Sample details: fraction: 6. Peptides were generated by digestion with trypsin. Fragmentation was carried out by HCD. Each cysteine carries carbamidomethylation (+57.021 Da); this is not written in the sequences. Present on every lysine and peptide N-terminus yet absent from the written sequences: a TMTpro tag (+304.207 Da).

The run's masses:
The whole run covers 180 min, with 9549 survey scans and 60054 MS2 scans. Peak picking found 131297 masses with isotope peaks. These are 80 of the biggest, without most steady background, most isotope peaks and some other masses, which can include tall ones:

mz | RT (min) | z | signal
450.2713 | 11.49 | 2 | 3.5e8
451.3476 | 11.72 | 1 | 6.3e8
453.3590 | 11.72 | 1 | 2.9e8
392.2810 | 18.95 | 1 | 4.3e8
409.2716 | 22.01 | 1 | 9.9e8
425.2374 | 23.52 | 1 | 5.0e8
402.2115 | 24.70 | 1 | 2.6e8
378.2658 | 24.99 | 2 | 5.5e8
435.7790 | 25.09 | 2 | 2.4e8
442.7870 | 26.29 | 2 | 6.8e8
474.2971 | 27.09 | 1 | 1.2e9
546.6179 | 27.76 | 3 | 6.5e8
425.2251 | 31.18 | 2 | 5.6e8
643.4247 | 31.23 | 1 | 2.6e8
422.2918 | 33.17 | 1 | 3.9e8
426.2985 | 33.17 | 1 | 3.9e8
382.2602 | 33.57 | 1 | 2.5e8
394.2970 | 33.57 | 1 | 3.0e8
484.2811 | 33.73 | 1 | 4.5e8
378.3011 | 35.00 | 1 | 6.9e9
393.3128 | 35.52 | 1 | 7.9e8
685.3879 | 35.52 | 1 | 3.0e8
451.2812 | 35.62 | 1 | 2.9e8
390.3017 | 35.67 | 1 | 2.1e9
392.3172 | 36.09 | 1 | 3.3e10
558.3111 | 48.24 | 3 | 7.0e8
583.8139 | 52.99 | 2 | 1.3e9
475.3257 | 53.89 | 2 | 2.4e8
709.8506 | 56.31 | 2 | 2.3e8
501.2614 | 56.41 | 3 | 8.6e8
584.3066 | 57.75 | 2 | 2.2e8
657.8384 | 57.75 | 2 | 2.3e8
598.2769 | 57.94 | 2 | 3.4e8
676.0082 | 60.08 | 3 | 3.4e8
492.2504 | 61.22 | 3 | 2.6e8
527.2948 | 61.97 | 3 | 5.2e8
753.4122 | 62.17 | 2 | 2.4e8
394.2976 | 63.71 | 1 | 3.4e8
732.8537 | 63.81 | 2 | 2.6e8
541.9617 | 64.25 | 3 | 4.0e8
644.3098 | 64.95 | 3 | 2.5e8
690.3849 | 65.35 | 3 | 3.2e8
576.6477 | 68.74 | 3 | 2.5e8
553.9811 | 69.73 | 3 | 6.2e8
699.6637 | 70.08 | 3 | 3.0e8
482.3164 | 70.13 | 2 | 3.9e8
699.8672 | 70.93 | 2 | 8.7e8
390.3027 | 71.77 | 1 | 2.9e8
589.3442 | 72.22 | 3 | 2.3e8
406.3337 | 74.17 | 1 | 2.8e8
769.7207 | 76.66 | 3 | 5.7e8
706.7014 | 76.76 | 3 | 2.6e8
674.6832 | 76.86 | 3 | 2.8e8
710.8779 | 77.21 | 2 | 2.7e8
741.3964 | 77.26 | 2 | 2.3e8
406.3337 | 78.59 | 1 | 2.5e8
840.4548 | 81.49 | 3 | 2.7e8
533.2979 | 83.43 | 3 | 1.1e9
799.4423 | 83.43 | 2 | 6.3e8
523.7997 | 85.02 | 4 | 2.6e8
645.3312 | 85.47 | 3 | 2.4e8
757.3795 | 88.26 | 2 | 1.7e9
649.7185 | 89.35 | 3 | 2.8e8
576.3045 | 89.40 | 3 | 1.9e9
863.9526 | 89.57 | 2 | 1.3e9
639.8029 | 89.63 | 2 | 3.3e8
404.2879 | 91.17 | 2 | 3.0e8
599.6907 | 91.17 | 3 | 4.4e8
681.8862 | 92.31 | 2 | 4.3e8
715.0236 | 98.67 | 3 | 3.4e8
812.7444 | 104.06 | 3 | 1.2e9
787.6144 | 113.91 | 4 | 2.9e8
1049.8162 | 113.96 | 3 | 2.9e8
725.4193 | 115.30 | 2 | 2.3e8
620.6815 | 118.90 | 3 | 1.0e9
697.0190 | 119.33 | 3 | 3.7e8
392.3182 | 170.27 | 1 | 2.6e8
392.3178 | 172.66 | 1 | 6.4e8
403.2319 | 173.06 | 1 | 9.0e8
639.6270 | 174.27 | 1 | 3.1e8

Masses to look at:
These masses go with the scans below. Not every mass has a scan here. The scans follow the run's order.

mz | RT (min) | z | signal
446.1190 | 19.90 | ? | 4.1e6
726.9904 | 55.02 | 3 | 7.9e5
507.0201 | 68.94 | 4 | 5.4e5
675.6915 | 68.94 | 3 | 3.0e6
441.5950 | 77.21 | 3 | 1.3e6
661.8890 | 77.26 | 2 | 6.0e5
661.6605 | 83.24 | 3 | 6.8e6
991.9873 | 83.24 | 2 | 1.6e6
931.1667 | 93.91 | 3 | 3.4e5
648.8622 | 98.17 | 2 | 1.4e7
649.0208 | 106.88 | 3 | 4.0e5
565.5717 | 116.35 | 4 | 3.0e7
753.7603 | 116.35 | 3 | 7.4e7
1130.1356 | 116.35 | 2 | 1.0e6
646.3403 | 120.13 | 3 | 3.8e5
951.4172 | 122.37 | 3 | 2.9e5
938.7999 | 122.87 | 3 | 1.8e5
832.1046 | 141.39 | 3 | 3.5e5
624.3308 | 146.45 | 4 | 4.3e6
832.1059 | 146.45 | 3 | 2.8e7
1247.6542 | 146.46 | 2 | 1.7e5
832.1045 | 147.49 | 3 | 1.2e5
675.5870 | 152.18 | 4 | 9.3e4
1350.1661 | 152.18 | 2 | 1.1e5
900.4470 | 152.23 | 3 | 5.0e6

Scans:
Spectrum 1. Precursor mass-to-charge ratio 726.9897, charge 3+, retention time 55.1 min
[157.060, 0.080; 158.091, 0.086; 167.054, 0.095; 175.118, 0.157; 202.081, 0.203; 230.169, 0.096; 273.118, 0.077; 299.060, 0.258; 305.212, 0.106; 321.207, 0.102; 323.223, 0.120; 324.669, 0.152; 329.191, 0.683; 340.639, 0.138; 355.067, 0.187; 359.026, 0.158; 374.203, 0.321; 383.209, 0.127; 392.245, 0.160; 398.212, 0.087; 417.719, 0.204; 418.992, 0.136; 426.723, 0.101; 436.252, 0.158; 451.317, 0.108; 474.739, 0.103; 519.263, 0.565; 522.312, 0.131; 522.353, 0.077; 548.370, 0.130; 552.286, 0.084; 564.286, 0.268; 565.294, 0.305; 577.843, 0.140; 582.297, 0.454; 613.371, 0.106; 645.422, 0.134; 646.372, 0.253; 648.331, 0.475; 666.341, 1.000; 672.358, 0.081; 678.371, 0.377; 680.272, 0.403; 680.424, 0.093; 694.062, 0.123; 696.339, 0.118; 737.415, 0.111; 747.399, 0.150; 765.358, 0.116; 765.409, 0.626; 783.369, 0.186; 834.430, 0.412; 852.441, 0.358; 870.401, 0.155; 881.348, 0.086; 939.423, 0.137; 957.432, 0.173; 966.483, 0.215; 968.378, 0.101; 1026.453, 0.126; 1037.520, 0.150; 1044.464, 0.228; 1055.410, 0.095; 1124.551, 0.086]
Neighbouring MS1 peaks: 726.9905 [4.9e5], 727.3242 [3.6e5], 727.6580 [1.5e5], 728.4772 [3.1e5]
Explained peaks: 175.118 is y1, 329.191 is y3, 680.272 is y6, 340.639 is y6²⁺, 881.348 is y8, 968.378 is y9, 1055.410 is y10, 436.252 is b1, 565.294 is b2, 666.341 is b3, 765.409 is b4, 852.441 is b5, 966.483 is b6, 1037.520 is b7, 1124.551 is b8, 158.091 is y1-NH3, 398.212 is y4-H3PO4, 582.297 is y6-H3PO4, 696.339 is y7-H3PO4, 783.369 is y8-H3PO4, 870.401 is y9-H3PO4, 957.432 is y10-H3PO4, 1044.464 is y11-H3PO4, 648.331 is b3-H2O, 747.399 is b4-H2O, 834.430 is b5-H2O, 737.415 is a4, 202.081 is int. SN, 273.118 is int. SNA, 305.212 is tag ion
Proposed peptide: METVSNASSSSNPSS(ph)PGR, firm

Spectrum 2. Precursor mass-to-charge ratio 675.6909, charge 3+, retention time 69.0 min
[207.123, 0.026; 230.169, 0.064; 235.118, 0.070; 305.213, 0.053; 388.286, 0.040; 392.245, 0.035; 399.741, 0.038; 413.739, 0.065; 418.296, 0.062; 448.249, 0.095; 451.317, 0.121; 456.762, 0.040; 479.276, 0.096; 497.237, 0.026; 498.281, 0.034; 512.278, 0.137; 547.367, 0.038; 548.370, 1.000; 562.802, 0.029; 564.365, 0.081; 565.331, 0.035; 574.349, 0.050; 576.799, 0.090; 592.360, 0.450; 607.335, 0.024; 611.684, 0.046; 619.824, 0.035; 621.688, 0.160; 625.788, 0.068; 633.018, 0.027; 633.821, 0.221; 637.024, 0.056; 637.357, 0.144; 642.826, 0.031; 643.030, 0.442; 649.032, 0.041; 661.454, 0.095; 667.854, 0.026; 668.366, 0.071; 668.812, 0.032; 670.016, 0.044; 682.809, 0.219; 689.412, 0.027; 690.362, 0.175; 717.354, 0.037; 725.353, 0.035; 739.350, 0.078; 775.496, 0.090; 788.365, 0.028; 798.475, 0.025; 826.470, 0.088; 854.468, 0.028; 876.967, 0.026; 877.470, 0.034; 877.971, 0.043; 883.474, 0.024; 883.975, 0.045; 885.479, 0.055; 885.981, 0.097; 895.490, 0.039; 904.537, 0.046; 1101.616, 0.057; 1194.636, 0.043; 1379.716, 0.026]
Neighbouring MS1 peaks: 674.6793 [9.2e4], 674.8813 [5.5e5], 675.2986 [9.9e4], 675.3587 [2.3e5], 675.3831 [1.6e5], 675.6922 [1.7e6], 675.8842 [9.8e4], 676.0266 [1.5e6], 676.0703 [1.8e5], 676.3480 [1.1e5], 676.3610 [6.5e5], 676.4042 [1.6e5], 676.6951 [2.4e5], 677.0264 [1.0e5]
Explained peaks: 451.317 is y1, 548.370 is y2, 661.454 is y3, 775.496 is y4, 904.537 is y5, 717.354 is y9²⁺, 392.245 is b1, 479.276 is b2, 592.360 is b3, 689.412 is b4, 826.470 is b5, 413.739 is b5²⁺, 497.237 is b6²⁺, 625.788 is b8²⁺, 682.809 is b9²⁺, 739.350 is b10²⁺, 1101.616 is y7-H3PO4, 668.366 is y9-H3PO4²⁺, 574.349 is b3-H2O, 895.490 is b6-H3PO4, 448.249 is b6-H3PO4²⁺, 512.278 is b7-H3PO4²⁺, 576.799 is b8-H3PO4²⁺, 633.821 is b9-H3PO4²⁺, 1379.716 is b10-H3PO4, 690.362 is b10-H3PO4²⁺, 564.365 is a3, 798.475 is a5, 643.030 is p-H3PO4³⁺, 670.016 is p-NH3³⁺, 207.123 is int. PH-CO, 235.118 is int. PH, 305.213 is tag ion
Proposed peptide: SSLPHS(ph)QENLPK, firm

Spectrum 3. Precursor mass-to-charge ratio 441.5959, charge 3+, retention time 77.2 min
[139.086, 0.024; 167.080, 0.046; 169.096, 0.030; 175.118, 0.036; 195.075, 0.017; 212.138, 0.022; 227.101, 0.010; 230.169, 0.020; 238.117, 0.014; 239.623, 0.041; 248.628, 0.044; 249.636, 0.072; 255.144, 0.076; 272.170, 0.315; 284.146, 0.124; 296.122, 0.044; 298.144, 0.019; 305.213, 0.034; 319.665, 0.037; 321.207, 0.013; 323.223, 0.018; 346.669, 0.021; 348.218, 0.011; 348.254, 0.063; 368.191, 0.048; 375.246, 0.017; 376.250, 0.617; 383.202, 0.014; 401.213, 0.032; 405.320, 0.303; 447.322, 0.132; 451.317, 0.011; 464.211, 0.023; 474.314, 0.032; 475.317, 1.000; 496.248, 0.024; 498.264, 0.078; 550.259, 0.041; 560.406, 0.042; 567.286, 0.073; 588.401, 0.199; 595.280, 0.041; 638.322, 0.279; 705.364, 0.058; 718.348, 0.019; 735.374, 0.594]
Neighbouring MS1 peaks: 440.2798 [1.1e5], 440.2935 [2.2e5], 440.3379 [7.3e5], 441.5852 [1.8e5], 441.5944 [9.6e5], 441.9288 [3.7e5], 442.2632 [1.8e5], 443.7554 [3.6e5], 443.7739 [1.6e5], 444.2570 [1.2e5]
Explained peaks: 175.118 is y1, 272.170 is y2, 401.213 is y3, 498.264 is y4, 249.636 is y4²⁺, 567.286 is y5, 284.146 is y5²⁺, 638.322 is y6, 319.665 is y6²⁺, 735.374 is y7, 368.191 is y7²⁺, 376.250 is b1, 475.317 is b2, 588.401 is b3, 255.144 is y2-NH3, 383.202 is y3-H2O, 550.259 is y5-NH3, 718.348 is y7-NH3, 348.254 is a1, 447.322 is a2, 560.406 is a3, 139.086 is int. S(-h2o)P-CO, 167.080 is int. S(-h2o)P, 169.096 is int. PA, 227.101 is int. PE, 238.117 is int. PAS(-h2o), 296.122 is int. S(-h2o)PE, 464.211 is int. PAS(-h2o)PE, 305.213 is tag ion
Proposed peptide: AVLPAS(-h2o)PEPR, good

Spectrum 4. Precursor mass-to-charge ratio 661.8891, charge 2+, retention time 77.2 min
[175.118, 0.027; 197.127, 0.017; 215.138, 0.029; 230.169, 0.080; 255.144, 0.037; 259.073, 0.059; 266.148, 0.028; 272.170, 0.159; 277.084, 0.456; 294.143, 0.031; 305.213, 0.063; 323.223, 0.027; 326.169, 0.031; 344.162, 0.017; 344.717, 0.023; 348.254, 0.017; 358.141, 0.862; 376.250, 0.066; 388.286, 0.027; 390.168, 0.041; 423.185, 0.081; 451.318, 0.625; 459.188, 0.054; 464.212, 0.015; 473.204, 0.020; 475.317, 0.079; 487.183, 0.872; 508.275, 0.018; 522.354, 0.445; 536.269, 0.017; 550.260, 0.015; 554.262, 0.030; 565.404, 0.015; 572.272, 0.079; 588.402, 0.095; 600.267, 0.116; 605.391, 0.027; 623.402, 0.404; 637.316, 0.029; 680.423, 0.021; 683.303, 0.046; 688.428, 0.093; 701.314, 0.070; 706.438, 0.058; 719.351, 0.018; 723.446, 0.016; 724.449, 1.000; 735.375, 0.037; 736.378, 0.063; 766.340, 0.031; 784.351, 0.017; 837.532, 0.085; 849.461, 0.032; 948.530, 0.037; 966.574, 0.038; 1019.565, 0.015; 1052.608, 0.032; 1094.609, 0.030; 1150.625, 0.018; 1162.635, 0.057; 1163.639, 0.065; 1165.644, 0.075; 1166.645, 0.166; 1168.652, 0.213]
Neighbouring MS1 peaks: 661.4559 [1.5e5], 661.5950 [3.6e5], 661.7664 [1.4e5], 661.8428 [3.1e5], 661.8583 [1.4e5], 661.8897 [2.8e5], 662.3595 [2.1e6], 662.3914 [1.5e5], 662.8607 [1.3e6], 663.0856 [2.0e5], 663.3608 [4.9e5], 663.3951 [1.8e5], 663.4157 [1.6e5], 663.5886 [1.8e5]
Explained peaks: 175.118 is y1, 272.170 is y2, 735.375 is y7, 376.250 is b1, 475.317 is b2, 588.402 is b3, 255.144 is y2-NH3, 550.260 is y5-NH3, 348.254 is a1, 305.213 is tag ion
Proposed peptide: AVLPAS(-h2o)PEPR, speculative

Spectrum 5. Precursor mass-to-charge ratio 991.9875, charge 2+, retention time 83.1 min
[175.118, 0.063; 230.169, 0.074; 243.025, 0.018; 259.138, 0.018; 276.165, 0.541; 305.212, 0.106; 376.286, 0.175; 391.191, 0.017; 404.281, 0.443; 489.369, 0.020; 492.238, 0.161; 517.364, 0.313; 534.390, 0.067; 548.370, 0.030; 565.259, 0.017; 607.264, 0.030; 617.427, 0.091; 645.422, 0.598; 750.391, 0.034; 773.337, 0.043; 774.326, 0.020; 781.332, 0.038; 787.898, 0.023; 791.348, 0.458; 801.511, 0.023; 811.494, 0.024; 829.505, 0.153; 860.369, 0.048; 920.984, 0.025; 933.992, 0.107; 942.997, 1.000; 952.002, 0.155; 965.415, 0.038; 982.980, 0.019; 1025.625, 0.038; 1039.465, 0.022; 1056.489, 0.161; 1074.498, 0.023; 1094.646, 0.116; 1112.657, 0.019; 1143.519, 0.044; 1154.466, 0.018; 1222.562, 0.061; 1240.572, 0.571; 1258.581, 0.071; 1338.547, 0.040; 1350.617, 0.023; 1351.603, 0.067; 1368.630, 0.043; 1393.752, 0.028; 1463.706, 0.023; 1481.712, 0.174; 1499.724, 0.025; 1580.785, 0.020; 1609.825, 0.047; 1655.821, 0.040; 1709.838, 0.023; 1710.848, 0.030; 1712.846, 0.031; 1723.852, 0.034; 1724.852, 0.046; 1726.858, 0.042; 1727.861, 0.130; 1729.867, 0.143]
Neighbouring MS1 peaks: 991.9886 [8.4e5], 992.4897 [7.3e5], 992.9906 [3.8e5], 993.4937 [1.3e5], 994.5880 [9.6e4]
Explained peaks: 175.118 is y1, 276.165 is y2, 391.191 is y3, 492.238 is y4, 607.264 is y5, 791.348 is y7, 1154.466 is y10, 1338.547 is y12, 404.281 is b1, 517.364 is b2, 645.422 is b3, 829.505 is b5, 1025.625 is b7, 259.138 is y2-NH3, 773.337 is y7-H2O, 774.326 is y7-NH3, 860.369 is y8-H3PO4, 1056.489 is y10-H3PO4, 1143.519 is y11-H3PO4, 1240.572 is y12-H3PO4, 1368.630 is y13-H3PO4, 1481.712 is y14-H3PO4, 811.494 is b5-H2O, 1094.646 is b8-H3PO4, 1393.752 is b11-H3PO4, 1609.825 is b13-H3PO4, 376.286 is a1, 489.369 is a2, 617.427 is a3, 801.511 is a5, 942.997 is p-H3PO4²⁺, 982.980 is p-H2O²⁺, 305.212 is tag ion
Proposed peptide: VLQPSPVS(ph)PSDTDTR, firm

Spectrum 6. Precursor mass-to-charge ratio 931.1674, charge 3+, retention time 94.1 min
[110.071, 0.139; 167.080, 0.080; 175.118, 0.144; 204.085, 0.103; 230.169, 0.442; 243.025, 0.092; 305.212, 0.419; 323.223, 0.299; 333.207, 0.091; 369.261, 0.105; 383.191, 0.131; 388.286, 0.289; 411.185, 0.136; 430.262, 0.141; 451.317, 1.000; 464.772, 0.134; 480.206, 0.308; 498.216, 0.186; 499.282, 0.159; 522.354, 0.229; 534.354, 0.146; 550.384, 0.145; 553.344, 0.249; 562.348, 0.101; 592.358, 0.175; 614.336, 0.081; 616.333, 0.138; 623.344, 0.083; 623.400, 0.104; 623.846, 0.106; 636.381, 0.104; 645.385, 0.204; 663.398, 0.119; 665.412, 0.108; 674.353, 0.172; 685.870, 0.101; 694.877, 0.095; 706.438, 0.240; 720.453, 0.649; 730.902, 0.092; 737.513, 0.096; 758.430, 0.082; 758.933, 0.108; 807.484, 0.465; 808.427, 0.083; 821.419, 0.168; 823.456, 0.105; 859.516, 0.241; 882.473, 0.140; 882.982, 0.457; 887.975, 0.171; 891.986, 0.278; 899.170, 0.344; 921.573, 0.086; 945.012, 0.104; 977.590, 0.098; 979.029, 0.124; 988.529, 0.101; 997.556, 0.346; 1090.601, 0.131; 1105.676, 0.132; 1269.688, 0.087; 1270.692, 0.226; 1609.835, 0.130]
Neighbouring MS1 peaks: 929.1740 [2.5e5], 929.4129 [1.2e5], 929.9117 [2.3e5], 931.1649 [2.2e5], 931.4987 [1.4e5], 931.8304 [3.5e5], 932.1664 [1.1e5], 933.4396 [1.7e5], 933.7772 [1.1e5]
Explained peaks: 451.317 is y1, 522.354 is y2, 623.400 is y3, 720.453 is y4, 807.484 is y5, 737.513 is b1, 369.261 is b1²⁺, 1105.676 is b5-H3PO4, 553.344 is b5-H3PO4²⁺, 645.385 is b7-H3PO4²⁺, 758.430 is b9-H3PO4²⁺, 411.185 is int. PSPE, 305.212 is tag ion, 758.933 is b9-H3PO4²⁺ 13C
Proposed peptide: KLEGS(ph)PSPEEELSPTAK, fair; or KLEGSPS(ph)PEEELSPTAK, speculative
Localization is not certain.

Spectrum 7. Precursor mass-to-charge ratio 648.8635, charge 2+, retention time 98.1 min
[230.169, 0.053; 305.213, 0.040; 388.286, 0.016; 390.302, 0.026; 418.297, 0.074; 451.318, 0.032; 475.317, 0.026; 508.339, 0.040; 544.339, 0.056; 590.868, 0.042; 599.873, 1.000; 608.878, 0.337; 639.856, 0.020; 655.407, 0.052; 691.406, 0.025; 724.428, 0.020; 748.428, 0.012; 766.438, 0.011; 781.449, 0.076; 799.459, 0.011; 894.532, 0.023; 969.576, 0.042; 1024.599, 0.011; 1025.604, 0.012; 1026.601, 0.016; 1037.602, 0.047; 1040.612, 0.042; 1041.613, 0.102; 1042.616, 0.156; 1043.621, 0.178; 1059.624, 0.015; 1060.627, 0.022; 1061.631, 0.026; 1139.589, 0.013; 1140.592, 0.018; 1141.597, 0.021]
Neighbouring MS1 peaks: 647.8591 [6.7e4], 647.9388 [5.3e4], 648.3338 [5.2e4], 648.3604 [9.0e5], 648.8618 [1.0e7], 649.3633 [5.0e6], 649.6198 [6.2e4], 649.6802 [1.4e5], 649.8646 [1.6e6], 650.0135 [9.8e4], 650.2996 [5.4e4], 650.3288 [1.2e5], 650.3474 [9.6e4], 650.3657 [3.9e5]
Explained peaks: 655.407 is y5, 418.297 is b1, 475.317 is b2, 724.428 is y6-H3PO4, 781.449 is y7-H3PO4, 544.339 is b3-H3PO4, 390.302 is a1, 599.873 is p-H3PO4²⁺, 639.856 is p-H2O²⁺, 305.213 is tag ion
Proposed peptide: LGS(ph)RRPAR, tentative

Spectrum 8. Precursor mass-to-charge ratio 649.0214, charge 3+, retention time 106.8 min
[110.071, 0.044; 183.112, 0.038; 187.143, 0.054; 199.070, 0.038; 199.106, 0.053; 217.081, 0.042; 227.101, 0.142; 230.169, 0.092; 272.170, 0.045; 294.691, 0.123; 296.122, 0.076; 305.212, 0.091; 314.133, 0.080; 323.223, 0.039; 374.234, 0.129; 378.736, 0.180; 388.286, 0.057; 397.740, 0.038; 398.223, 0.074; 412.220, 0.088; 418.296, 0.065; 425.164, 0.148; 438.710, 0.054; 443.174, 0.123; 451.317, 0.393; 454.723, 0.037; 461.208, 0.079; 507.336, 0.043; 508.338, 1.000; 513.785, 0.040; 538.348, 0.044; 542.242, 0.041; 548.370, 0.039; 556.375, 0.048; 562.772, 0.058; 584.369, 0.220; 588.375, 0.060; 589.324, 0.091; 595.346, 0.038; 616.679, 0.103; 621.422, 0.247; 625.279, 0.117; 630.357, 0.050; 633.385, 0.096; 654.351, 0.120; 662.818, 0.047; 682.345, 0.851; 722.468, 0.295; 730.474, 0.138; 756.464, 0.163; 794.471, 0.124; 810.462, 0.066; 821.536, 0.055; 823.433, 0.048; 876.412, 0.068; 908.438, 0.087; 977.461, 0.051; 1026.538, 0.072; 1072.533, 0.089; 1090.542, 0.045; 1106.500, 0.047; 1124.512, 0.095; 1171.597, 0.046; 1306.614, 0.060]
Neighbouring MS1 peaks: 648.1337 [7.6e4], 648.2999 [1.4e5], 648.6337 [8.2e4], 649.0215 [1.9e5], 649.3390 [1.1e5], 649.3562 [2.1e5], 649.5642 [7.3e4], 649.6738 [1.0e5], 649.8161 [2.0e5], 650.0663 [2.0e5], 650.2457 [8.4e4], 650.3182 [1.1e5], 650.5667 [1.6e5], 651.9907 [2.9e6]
Explained peaks: 451.317 is y1, 508.338 is y2, 621.422 is y3, 722.468 is y4, 821.536 is y5, 682.345 is b3, 908.438 is b5, 1124.512 is b7, 584.369 is b3-H3PO4, 810.462 is b5-H3PO4, 977.461 is b6-H2O, 1026.538 is b7-H3PO4, 1106.500 is b7-H2O, 1306.614 is b9-H2O, 654.351 is a3, 199.070 is int. ES-H2O, 199.106 is int. PE-CO, 217.081 is int. ES, 227.101 is int. PE, 296.122 is int. PES-H2O, 314.133 is int. PES, 443.174 is int. PESE, 542.242 is int. PESEV, 305.212 is tag ion
Proposed peptide: S(ph)PLPESEVTLGK, firm

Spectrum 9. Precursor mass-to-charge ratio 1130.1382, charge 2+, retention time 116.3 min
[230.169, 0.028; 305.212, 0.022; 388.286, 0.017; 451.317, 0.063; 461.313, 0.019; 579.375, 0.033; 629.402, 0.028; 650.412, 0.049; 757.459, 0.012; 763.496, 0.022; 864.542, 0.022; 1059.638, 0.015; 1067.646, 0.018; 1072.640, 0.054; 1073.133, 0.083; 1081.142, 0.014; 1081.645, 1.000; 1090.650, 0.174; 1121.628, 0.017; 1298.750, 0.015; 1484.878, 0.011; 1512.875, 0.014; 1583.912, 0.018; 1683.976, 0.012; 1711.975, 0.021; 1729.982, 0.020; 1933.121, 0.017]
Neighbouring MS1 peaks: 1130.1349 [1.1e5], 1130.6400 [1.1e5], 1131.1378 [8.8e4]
Explained peaks: 451.317 is y1, 579.375 is y2, 650.412 is y3, 763.496 is y4, 864.542 is y5, 461.313 is b1, 629.402 is b3-H3PO4, 757.459 is b4-H3PO4, 1081.142 is p-H3PO4²⁺, 1121.628 is p-NH3²⁺, 305.212 is tag ion
Proposed peptide: RVS(ph)QEANLLTLAQK, good

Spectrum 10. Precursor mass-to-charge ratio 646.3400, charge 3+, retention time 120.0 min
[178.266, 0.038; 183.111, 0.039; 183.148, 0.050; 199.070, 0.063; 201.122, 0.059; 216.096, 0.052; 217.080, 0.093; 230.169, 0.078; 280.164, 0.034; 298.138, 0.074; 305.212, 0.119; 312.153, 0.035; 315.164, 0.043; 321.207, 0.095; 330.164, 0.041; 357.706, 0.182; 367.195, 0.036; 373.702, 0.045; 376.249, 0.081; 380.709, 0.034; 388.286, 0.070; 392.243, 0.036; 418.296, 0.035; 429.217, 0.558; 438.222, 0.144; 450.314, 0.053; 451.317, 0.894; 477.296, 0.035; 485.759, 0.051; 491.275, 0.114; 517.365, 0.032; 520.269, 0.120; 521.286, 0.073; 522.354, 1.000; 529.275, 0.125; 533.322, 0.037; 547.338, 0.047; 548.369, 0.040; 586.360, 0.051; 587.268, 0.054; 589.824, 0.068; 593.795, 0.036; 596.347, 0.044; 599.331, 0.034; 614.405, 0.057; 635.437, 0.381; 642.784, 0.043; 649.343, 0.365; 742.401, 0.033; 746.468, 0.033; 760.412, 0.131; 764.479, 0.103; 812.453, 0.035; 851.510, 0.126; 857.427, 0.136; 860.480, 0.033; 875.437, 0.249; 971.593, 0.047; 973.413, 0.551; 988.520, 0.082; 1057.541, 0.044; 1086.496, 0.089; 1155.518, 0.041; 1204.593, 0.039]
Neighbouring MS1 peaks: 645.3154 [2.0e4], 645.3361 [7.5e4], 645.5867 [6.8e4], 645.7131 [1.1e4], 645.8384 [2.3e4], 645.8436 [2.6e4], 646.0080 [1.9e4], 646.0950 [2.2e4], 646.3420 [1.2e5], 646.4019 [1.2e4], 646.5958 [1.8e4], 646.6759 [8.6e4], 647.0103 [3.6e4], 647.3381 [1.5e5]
Explained peaks: 451.317 is y1, 522.354 is y2, 635.437 is y3, 764.479 is y4, 851.510 is y5, 376.249 is b1, 491.275 is b2, 973.413 is b6, 1086.496 is b7, 746.468 is y4-H2O, 760.412 is b5-H3PO4, 875.437 is b6-H3PO4, 988.520 is b7-H3PO4, 1155.518 is b8-H2O, 1204.593 is b9-H3PO4, 183.111 is int. LS-H2O, 199.070 is int. SE-H2O, 201.122 is int. LS, 217.080 is int. SE, 312.153 is int. LSE-H2O, 330.164 is int. LSE, 305.212 is tag ion
Proposed peptide: ADSS(ph)LDLSELAK, tentative; or ADS(ph)SLDLSELAK, speculative
Localization is not certain.

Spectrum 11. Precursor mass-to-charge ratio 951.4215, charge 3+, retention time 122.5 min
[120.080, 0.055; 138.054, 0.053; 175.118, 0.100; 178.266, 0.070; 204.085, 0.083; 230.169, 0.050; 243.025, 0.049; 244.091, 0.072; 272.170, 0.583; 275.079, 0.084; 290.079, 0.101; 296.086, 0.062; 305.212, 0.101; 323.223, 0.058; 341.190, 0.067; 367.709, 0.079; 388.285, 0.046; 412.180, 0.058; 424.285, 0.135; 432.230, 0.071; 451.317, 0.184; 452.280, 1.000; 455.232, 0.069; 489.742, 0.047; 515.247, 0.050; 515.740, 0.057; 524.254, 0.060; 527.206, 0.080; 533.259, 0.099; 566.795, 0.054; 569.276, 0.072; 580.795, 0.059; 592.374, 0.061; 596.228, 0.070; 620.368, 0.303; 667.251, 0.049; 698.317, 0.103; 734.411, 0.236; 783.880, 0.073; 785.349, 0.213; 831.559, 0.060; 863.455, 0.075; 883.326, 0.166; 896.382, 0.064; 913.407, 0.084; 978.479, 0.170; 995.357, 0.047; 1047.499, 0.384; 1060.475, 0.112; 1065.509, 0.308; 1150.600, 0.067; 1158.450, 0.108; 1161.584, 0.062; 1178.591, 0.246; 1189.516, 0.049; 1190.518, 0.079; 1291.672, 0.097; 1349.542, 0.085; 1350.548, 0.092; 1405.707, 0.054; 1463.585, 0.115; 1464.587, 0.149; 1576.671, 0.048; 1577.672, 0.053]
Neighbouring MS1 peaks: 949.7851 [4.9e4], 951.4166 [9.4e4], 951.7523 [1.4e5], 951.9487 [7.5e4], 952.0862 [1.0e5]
Explained peaks: 175.118 is y1, 272.170 is y2, 667.251 is y5, 883.326 is y7, 1158.450 is y9, 452.280 is b1, 620.368 is b3, 734.411 is b4, 863.455 is b5, 978.479 is b6, 1065.509 is b7, 1178.591 is b8, 1291.672 is b9, 1405.707 is b10, 341.190 is y3-H3PO4, 455.232 is y4-H3PO4, 569.276 is y5-H3PO4, 698.317 is y6-H3PO4, 785.349 is y7-H3PO4, 913.407 is y8-H3PO4, 1060.475 is y9-H3PO4, 1189.516 is y10-H3PO4, 1349.542 is y11-H3PO4, 1463.585 is y12-H3PO4, 1576.671 is y13-H3PO4, 1047.499 is b7-H2O, 424.285 is a1, 592.374 is a3, 1150.600 is a8, 244.091 is int. NE, 275.079 is int. NC, 290.079 is int. CE, 412.180 is int. PANE, 527.206 is int. PANED, 120.080 is imm F, 305.212 is tag ion, 1350.548 is y11-H3PO4 13C, 1464.587 is y12-H3PO4 13C, 1577.672 is y13-H3PO4 13C
Proposed peptide: FPANEDSILNCEFQSENNS(ph)PR, firm

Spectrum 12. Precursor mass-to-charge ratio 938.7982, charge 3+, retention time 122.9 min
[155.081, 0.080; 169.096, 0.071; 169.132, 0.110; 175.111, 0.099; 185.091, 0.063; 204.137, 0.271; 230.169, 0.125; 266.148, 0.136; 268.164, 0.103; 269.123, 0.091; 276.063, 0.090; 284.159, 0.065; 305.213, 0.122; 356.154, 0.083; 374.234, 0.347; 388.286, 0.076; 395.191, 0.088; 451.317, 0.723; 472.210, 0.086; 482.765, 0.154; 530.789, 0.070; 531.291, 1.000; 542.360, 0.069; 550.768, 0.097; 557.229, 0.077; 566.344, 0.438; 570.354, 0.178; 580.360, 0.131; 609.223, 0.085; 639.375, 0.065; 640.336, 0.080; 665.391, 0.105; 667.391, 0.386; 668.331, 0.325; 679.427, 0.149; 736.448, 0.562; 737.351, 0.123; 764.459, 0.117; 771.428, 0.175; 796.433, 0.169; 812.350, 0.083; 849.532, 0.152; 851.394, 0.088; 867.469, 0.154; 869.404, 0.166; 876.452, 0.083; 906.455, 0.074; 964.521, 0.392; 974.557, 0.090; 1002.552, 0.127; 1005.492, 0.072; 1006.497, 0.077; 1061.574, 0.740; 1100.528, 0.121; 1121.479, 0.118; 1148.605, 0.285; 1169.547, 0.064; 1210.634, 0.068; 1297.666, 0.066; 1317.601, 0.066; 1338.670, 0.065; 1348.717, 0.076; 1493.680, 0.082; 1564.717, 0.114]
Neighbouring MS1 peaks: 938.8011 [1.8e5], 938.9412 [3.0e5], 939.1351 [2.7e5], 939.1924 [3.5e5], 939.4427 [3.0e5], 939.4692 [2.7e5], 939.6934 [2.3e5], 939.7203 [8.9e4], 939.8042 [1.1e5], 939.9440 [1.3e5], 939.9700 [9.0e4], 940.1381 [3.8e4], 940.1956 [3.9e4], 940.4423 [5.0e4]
Explained peaks: no assignments
Proposed peptide: unassigned

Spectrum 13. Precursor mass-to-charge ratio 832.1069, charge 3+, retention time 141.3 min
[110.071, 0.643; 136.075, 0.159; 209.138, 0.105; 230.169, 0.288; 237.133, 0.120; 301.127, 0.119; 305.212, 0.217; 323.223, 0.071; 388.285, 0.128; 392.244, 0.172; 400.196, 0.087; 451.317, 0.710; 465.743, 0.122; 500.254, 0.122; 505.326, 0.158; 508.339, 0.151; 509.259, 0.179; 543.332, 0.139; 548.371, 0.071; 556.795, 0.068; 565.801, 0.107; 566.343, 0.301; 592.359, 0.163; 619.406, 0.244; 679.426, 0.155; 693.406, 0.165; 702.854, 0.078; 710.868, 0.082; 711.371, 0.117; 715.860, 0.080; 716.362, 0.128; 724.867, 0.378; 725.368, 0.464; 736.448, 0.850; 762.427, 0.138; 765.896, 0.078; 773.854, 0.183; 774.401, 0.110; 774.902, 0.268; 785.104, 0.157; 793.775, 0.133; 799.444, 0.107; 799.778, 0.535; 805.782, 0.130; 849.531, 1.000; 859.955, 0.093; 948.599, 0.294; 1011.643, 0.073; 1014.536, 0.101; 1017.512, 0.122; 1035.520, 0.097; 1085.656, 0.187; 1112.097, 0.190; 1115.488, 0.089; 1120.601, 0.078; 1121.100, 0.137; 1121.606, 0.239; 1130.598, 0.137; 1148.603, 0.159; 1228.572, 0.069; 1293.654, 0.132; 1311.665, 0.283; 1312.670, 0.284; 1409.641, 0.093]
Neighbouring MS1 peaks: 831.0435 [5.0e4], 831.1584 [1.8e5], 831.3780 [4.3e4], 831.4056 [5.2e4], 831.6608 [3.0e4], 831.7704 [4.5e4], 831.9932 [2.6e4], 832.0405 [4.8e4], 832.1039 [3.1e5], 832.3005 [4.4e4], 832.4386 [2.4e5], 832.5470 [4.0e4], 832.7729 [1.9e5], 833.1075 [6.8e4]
Explained peaks: 451.317 is y1, 566.343 is y2, 679.426 is y3, 736.448 is y4, 849.531 is y5, 948.599 is y6, 1085.656 is y7, 543.332 is y7²⁺, 392.244 is b1, 505.326 is b2, 592.359 is b3, 693.406 is b4, 1409.641 is b10, 773.854 is b11²⁺, 762.427 is b5-H3PO4, 1035.520 is b8-H3PO4, 1115.488 is b8-H2O, 1148.603 is b9-H3PO4, 1228.572 is b9-H2O, 1311.665 is b10-H3PO4, 724.867 is b11-H3PO4²⁺, 774.401 is b12-H3PO4²⁺, 799.444 is p-H3PO4³⁺, 209.138 is int. HV-CO, 237.133 is int. HV, 301.127 is int. YH, 400.196 is int. YHV, 110.071 is imm H, 136.075 is imm Y, 305.212 is tag ion, 725.368 is b11-H3PO4²⁺ 13C, 1312.670 is b10-H3PO4 13C
Proposed peptide: SLSTS(ph)GESLYHVLGLDK, good

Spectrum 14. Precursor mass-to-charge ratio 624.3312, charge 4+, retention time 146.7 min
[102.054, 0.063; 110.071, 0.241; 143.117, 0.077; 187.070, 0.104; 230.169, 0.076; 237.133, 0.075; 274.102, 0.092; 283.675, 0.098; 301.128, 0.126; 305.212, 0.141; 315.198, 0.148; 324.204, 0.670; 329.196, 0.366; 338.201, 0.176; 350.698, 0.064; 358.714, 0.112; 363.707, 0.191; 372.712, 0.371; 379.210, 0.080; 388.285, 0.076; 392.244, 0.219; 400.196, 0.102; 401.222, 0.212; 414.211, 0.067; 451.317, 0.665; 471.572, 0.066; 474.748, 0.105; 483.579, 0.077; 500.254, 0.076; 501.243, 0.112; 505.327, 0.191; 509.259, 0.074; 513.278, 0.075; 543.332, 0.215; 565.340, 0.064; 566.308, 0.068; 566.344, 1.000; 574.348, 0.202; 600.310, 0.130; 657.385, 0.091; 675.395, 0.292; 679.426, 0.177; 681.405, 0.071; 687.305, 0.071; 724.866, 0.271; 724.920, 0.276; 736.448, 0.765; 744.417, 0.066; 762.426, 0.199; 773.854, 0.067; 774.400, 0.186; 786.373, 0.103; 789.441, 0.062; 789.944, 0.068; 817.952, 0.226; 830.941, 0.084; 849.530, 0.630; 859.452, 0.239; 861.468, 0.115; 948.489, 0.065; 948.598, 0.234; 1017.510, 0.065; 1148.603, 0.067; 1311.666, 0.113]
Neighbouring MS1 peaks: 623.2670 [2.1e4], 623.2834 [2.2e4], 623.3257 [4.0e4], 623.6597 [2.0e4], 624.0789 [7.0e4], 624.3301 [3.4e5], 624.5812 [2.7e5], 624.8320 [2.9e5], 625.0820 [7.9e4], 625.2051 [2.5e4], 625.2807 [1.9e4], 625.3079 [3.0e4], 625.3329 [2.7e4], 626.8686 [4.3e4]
The same neutral mass as scan 13, at another charge, but 5 min later. A modification may sit on another residue here, which would move the fragments between the two sites. The peaks in common include scan 13's b11²⁺, y1, y2, y3, y4, y5, y6 and y7²⁺.
Explained peaks: 451.317 is y1, 566.344 is y2, 283.675 is y2²⁺, 679.426 is y3, 736.448 is y4, 849.530 is y5, 948.598 is y6, 543.332 is y7²⁺, 681.405 is y9²⁺, 724.920 is y10²⁺, 789.441 is y11²⁺, 817.952 is y12²⁺, 861.468 is y13²⁺, 392.244 is b1, 505.327 is b2, 773.854 is b11²⁺, 574.348 is b3-H3PO4, 675.395 is b4-H3PO4, 762.426 is b5-H3PO4, 948.489 is b7-H3PO4, 1148.603 is b9-H3PO4, 1311.666 is b10-H3PO4, 724.866 is b11-H3PO4²⁺, 774.400 is b12-H3PO4²⁺, 830.941 is b13-H3PO4²⁺, 859.452 is b14-H3PO4²⁺, 187.070 is int. GE, 237.133 is int. HV, 274.102 is int. SGE, 301.128 is int. YH, 400.196 is int. YHV, 414.211 is int. LYH, 501.243 is int. SLYH, 513.278 is int. LYHV, 102.054 is imm E, 110.071 is imm H, 305.212 is tag ion, 789.944 is y11²⁺ 13C
Proposed peptide: SLS(ph)TSGESLYHVLGLDK, good; or SLST(ph)SGESLYHVLGLDK, speculative
Localization is not certain.

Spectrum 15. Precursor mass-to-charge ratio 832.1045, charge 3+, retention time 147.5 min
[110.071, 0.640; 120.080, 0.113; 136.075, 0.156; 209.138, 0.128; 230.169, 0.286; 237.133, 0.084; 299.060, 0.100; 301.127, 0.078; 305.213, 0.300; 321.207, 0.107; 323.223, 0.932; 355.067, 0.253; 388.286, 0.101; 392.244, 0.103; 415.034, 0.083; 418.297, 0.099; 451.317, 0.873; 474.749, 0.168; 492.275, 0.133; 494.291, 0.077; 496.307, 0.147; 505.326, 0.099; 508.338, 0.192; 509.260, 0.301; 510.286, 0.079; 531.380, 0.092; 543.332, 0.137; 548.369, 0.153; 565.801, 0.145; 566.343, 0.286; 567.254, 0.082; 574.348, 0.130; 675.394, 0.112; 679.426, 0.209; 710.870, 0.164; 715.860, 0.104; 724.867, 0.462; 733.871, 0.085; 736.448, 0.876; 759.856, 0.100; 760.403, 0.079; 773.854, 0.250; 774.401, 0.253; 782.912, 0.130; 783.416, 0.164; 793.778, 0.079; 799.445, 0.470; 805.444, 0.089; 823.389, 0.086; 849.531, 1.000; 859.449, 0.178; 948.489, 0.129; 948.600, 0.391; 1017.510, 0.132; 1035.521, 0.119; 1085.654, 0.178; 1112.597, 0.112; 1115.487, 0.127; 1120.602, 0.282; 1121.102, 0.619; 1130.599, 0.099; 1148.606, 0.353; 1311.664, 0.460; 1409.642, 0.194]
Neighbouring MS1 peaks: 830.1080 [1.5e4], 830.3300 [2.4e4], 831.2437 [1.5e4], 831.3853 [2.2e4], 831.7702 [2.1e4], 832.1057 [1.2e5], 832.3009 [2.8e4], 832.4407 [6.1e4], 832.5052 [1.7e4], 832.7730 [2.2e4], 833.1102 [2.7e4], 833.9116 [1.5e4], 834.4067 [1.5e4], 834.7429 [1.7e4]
The same neutral mass as scan 14, in a different charge state. Recurring here: scan 14's b11²⁺, y1, y2, y3, y4, y5, y6 and y7²⁺.
Explained peaks: 451.317 is y1, 566.343 is y2, 679.426 is y3, 736.448 is y4, 849.531 is y5, 948.600 is y6, 1085.654 is y7, 543.332 is y7²⁺, 392.244 is b1, 505.326 is b2, 1409.642 is b10, 773.854 is b11²⁺, 823.389 is b12²⁺, 574.348 is b3-H3PO4, 675.394 is b4-H3PO4, 948.489 is b7-H3PO4, 1035.521 is b8-H3PO4, 1115.487 is b8-H2O, 1148.606 is b9-H3PO4, 1311.664 is b10-H3PO4, 724.867 is b11-H3PO4²⁺, 774.401 is b12-H3PO4²⁺, 859.449 is b14-H3PO4²⁺, 799.445 is p-H3PO4³⁺, 209.138 is int. HV-CO, 237.133 is int. HV, 301.127 is int. YH, 110.071 is imm H, 136.075 is imm Y, 305.213 is tag ion
Proposed peptide: SLS(ph)TSGESLYHVLGLDK, fair; or SLSTS(ph)GESLYHVLGLDK, speculative; or SLST(ph)SGESLYHVLGLDK, speculative
Localization is not certain.

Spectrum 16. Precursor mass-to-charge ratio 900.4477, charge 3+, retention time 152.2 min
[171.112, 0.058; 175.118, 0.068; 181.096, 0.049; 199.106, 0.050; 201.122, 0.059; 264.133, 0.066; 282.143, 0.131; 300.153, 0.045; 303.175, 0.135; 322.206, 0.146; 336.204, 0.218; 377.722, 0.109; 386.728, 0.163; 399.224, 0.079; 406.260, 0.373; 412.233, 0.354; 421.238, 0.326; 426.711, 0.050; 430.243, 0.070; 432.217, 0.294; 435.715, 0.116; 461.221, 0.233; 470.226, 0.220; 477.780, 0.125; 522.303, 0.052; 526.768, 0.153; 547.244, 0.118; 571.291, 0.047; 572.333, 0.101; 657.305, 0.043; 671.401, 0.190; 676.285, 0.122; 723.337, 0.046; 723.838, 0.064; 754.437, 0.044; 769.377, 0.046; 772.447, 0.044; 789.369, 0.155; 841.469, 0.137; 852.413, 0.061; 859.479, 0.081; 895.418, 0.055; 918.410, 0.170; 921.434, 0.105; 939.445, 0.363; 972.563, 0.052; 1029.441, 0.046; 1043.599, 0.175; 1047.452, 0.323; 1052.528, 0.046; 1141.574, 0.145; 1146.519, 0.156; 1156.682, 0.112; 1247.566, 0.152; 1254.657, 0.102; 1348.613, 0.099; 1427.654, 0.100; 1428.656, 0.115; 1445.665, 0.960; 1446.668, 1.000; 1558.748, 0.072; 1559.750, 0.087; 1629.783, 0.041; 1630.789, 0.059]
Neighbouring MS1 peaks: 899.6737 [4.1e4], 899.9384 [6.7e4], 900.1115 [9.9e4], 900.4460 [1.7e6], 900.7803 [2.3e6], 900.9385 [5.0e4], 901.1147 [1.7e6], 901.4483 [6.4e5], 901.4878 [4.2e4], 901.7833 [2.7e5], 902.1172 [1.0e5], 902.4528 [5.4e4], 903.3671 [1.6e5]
Explained peaks: 175.118 is y1, 303.175 is y3, 432.217 is y4, 547.244 is y5, 676.285 is y6, 789.369 is y7, 918.410 is y8, 1047.452 is y9, 1146.519 is y10, 1247.566 is y11, 1348.613 is y12, 1445.665 is y13, 723.337 is y13²⁺, 1558.748 is y14, 1629.783 is y15, 406.260 is b1, 769.377 is b4, 1141.574 is b8, 1254.657 is b9, 1029.441 is y9-H2O, 1427.654 is y13-H2O, 572.333 is b3-H3PO4, 671.401 is b4-H3PO4, 772.447 is b5-H3PO4, 852.413 is b5-H2O, 859.479 is b6-H3PO4, 939.445 is b6-H2O, 972.563 is b7-H3PO4, 1052.528 is b7-H2O, 1043.599 is b8-H3PO4, 1156.682 is b9-H3PO4, 171.112 is int. PT-CO, 181.096 is int. PT-H2O, 199.106 is int. PT, 201.122 is int. VT, 282.143 is int. PTT-H2O, 300.153 is int. PTT, 399.224 is int. PTTV, 657.305 is int. PTTVEE, 723.838 is y13²⁺ 13C, 1428.656 is y13-H2O 13C, 1446.668 is y13 13C, 1559.750 is y14 13C, 1630.789 is y15 13C
Proposed peptide: TPS(ph)VTSLALPTTVEELEDEGAR, firm

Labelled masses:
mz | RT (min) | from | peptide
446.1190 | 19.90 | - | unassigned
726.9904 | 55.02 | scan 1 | METVSNASSSSNPSS(ph)PGR
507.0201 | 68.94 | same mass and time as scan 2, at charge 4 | SSLPHS(ph)QENLPK
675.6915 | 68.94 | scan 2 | SSLPHS(ph)QENLPK
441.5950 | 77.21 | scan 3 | AVLPAS(-h2o)PEPR
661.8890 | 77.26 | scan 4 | AVLPAS(-h2o)PEPR (only a guess)
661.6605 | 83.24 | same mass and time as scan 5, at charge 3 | VLQPSPVS(ph)PSDTDTR
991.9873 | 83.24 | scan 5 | VLQPSPVS(ph)PSDTDTR
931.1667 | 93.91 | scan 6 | KLEGS(ph)PSPEEELSPTAK (site uncertain)
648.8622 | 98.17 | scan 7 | LGS(ph)RRPAR (only a guess)
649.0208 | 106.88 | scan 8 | S(ph)PLPESEVTLGK
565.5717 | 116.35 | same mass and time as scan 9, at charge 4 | RVS(ph)QEANLLTLAQK
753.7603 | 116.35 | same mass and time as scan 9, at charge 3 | RVS(ph)QEANLLTLAQK
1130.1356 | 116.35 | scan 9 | RVS(ph)QEANLLTLAQK
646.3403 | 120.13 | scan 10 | ADSS(ph)LDLSELAK (site uncertain)
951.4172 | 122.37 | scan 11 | FPANEDSILNCEFQSENNS(ph)PR
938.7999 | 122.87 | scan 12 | unassigned
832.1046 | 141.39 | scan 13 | SLSTS(ph)GESLYHVLGLDK
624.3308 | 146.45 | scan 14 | SLS(ph)TSGESLYHVLGLDK (site uncertain)
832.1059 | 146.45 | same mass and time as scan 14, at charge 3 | SLS(ph)TSGESLYHVLGLDK (site uncertain)
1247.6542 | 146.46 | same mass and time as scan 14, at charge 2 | SLS(ph)TSGESLYHVLGLDK (site uncertain)
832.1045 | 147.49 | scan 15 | SLS(ph)TSGESLYHVLGLDK (site uncertain)
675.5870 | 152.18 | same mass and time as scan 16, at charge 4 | TPS(ph)VTSLALPTTVEELEDEGAR
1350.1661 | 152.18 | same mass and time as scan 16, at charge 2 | TPS(ph)VTSLALPTTVEELEDEGAR
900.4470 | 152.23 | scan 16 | TPS(ph)VTSLALPTTVEELEDEGAR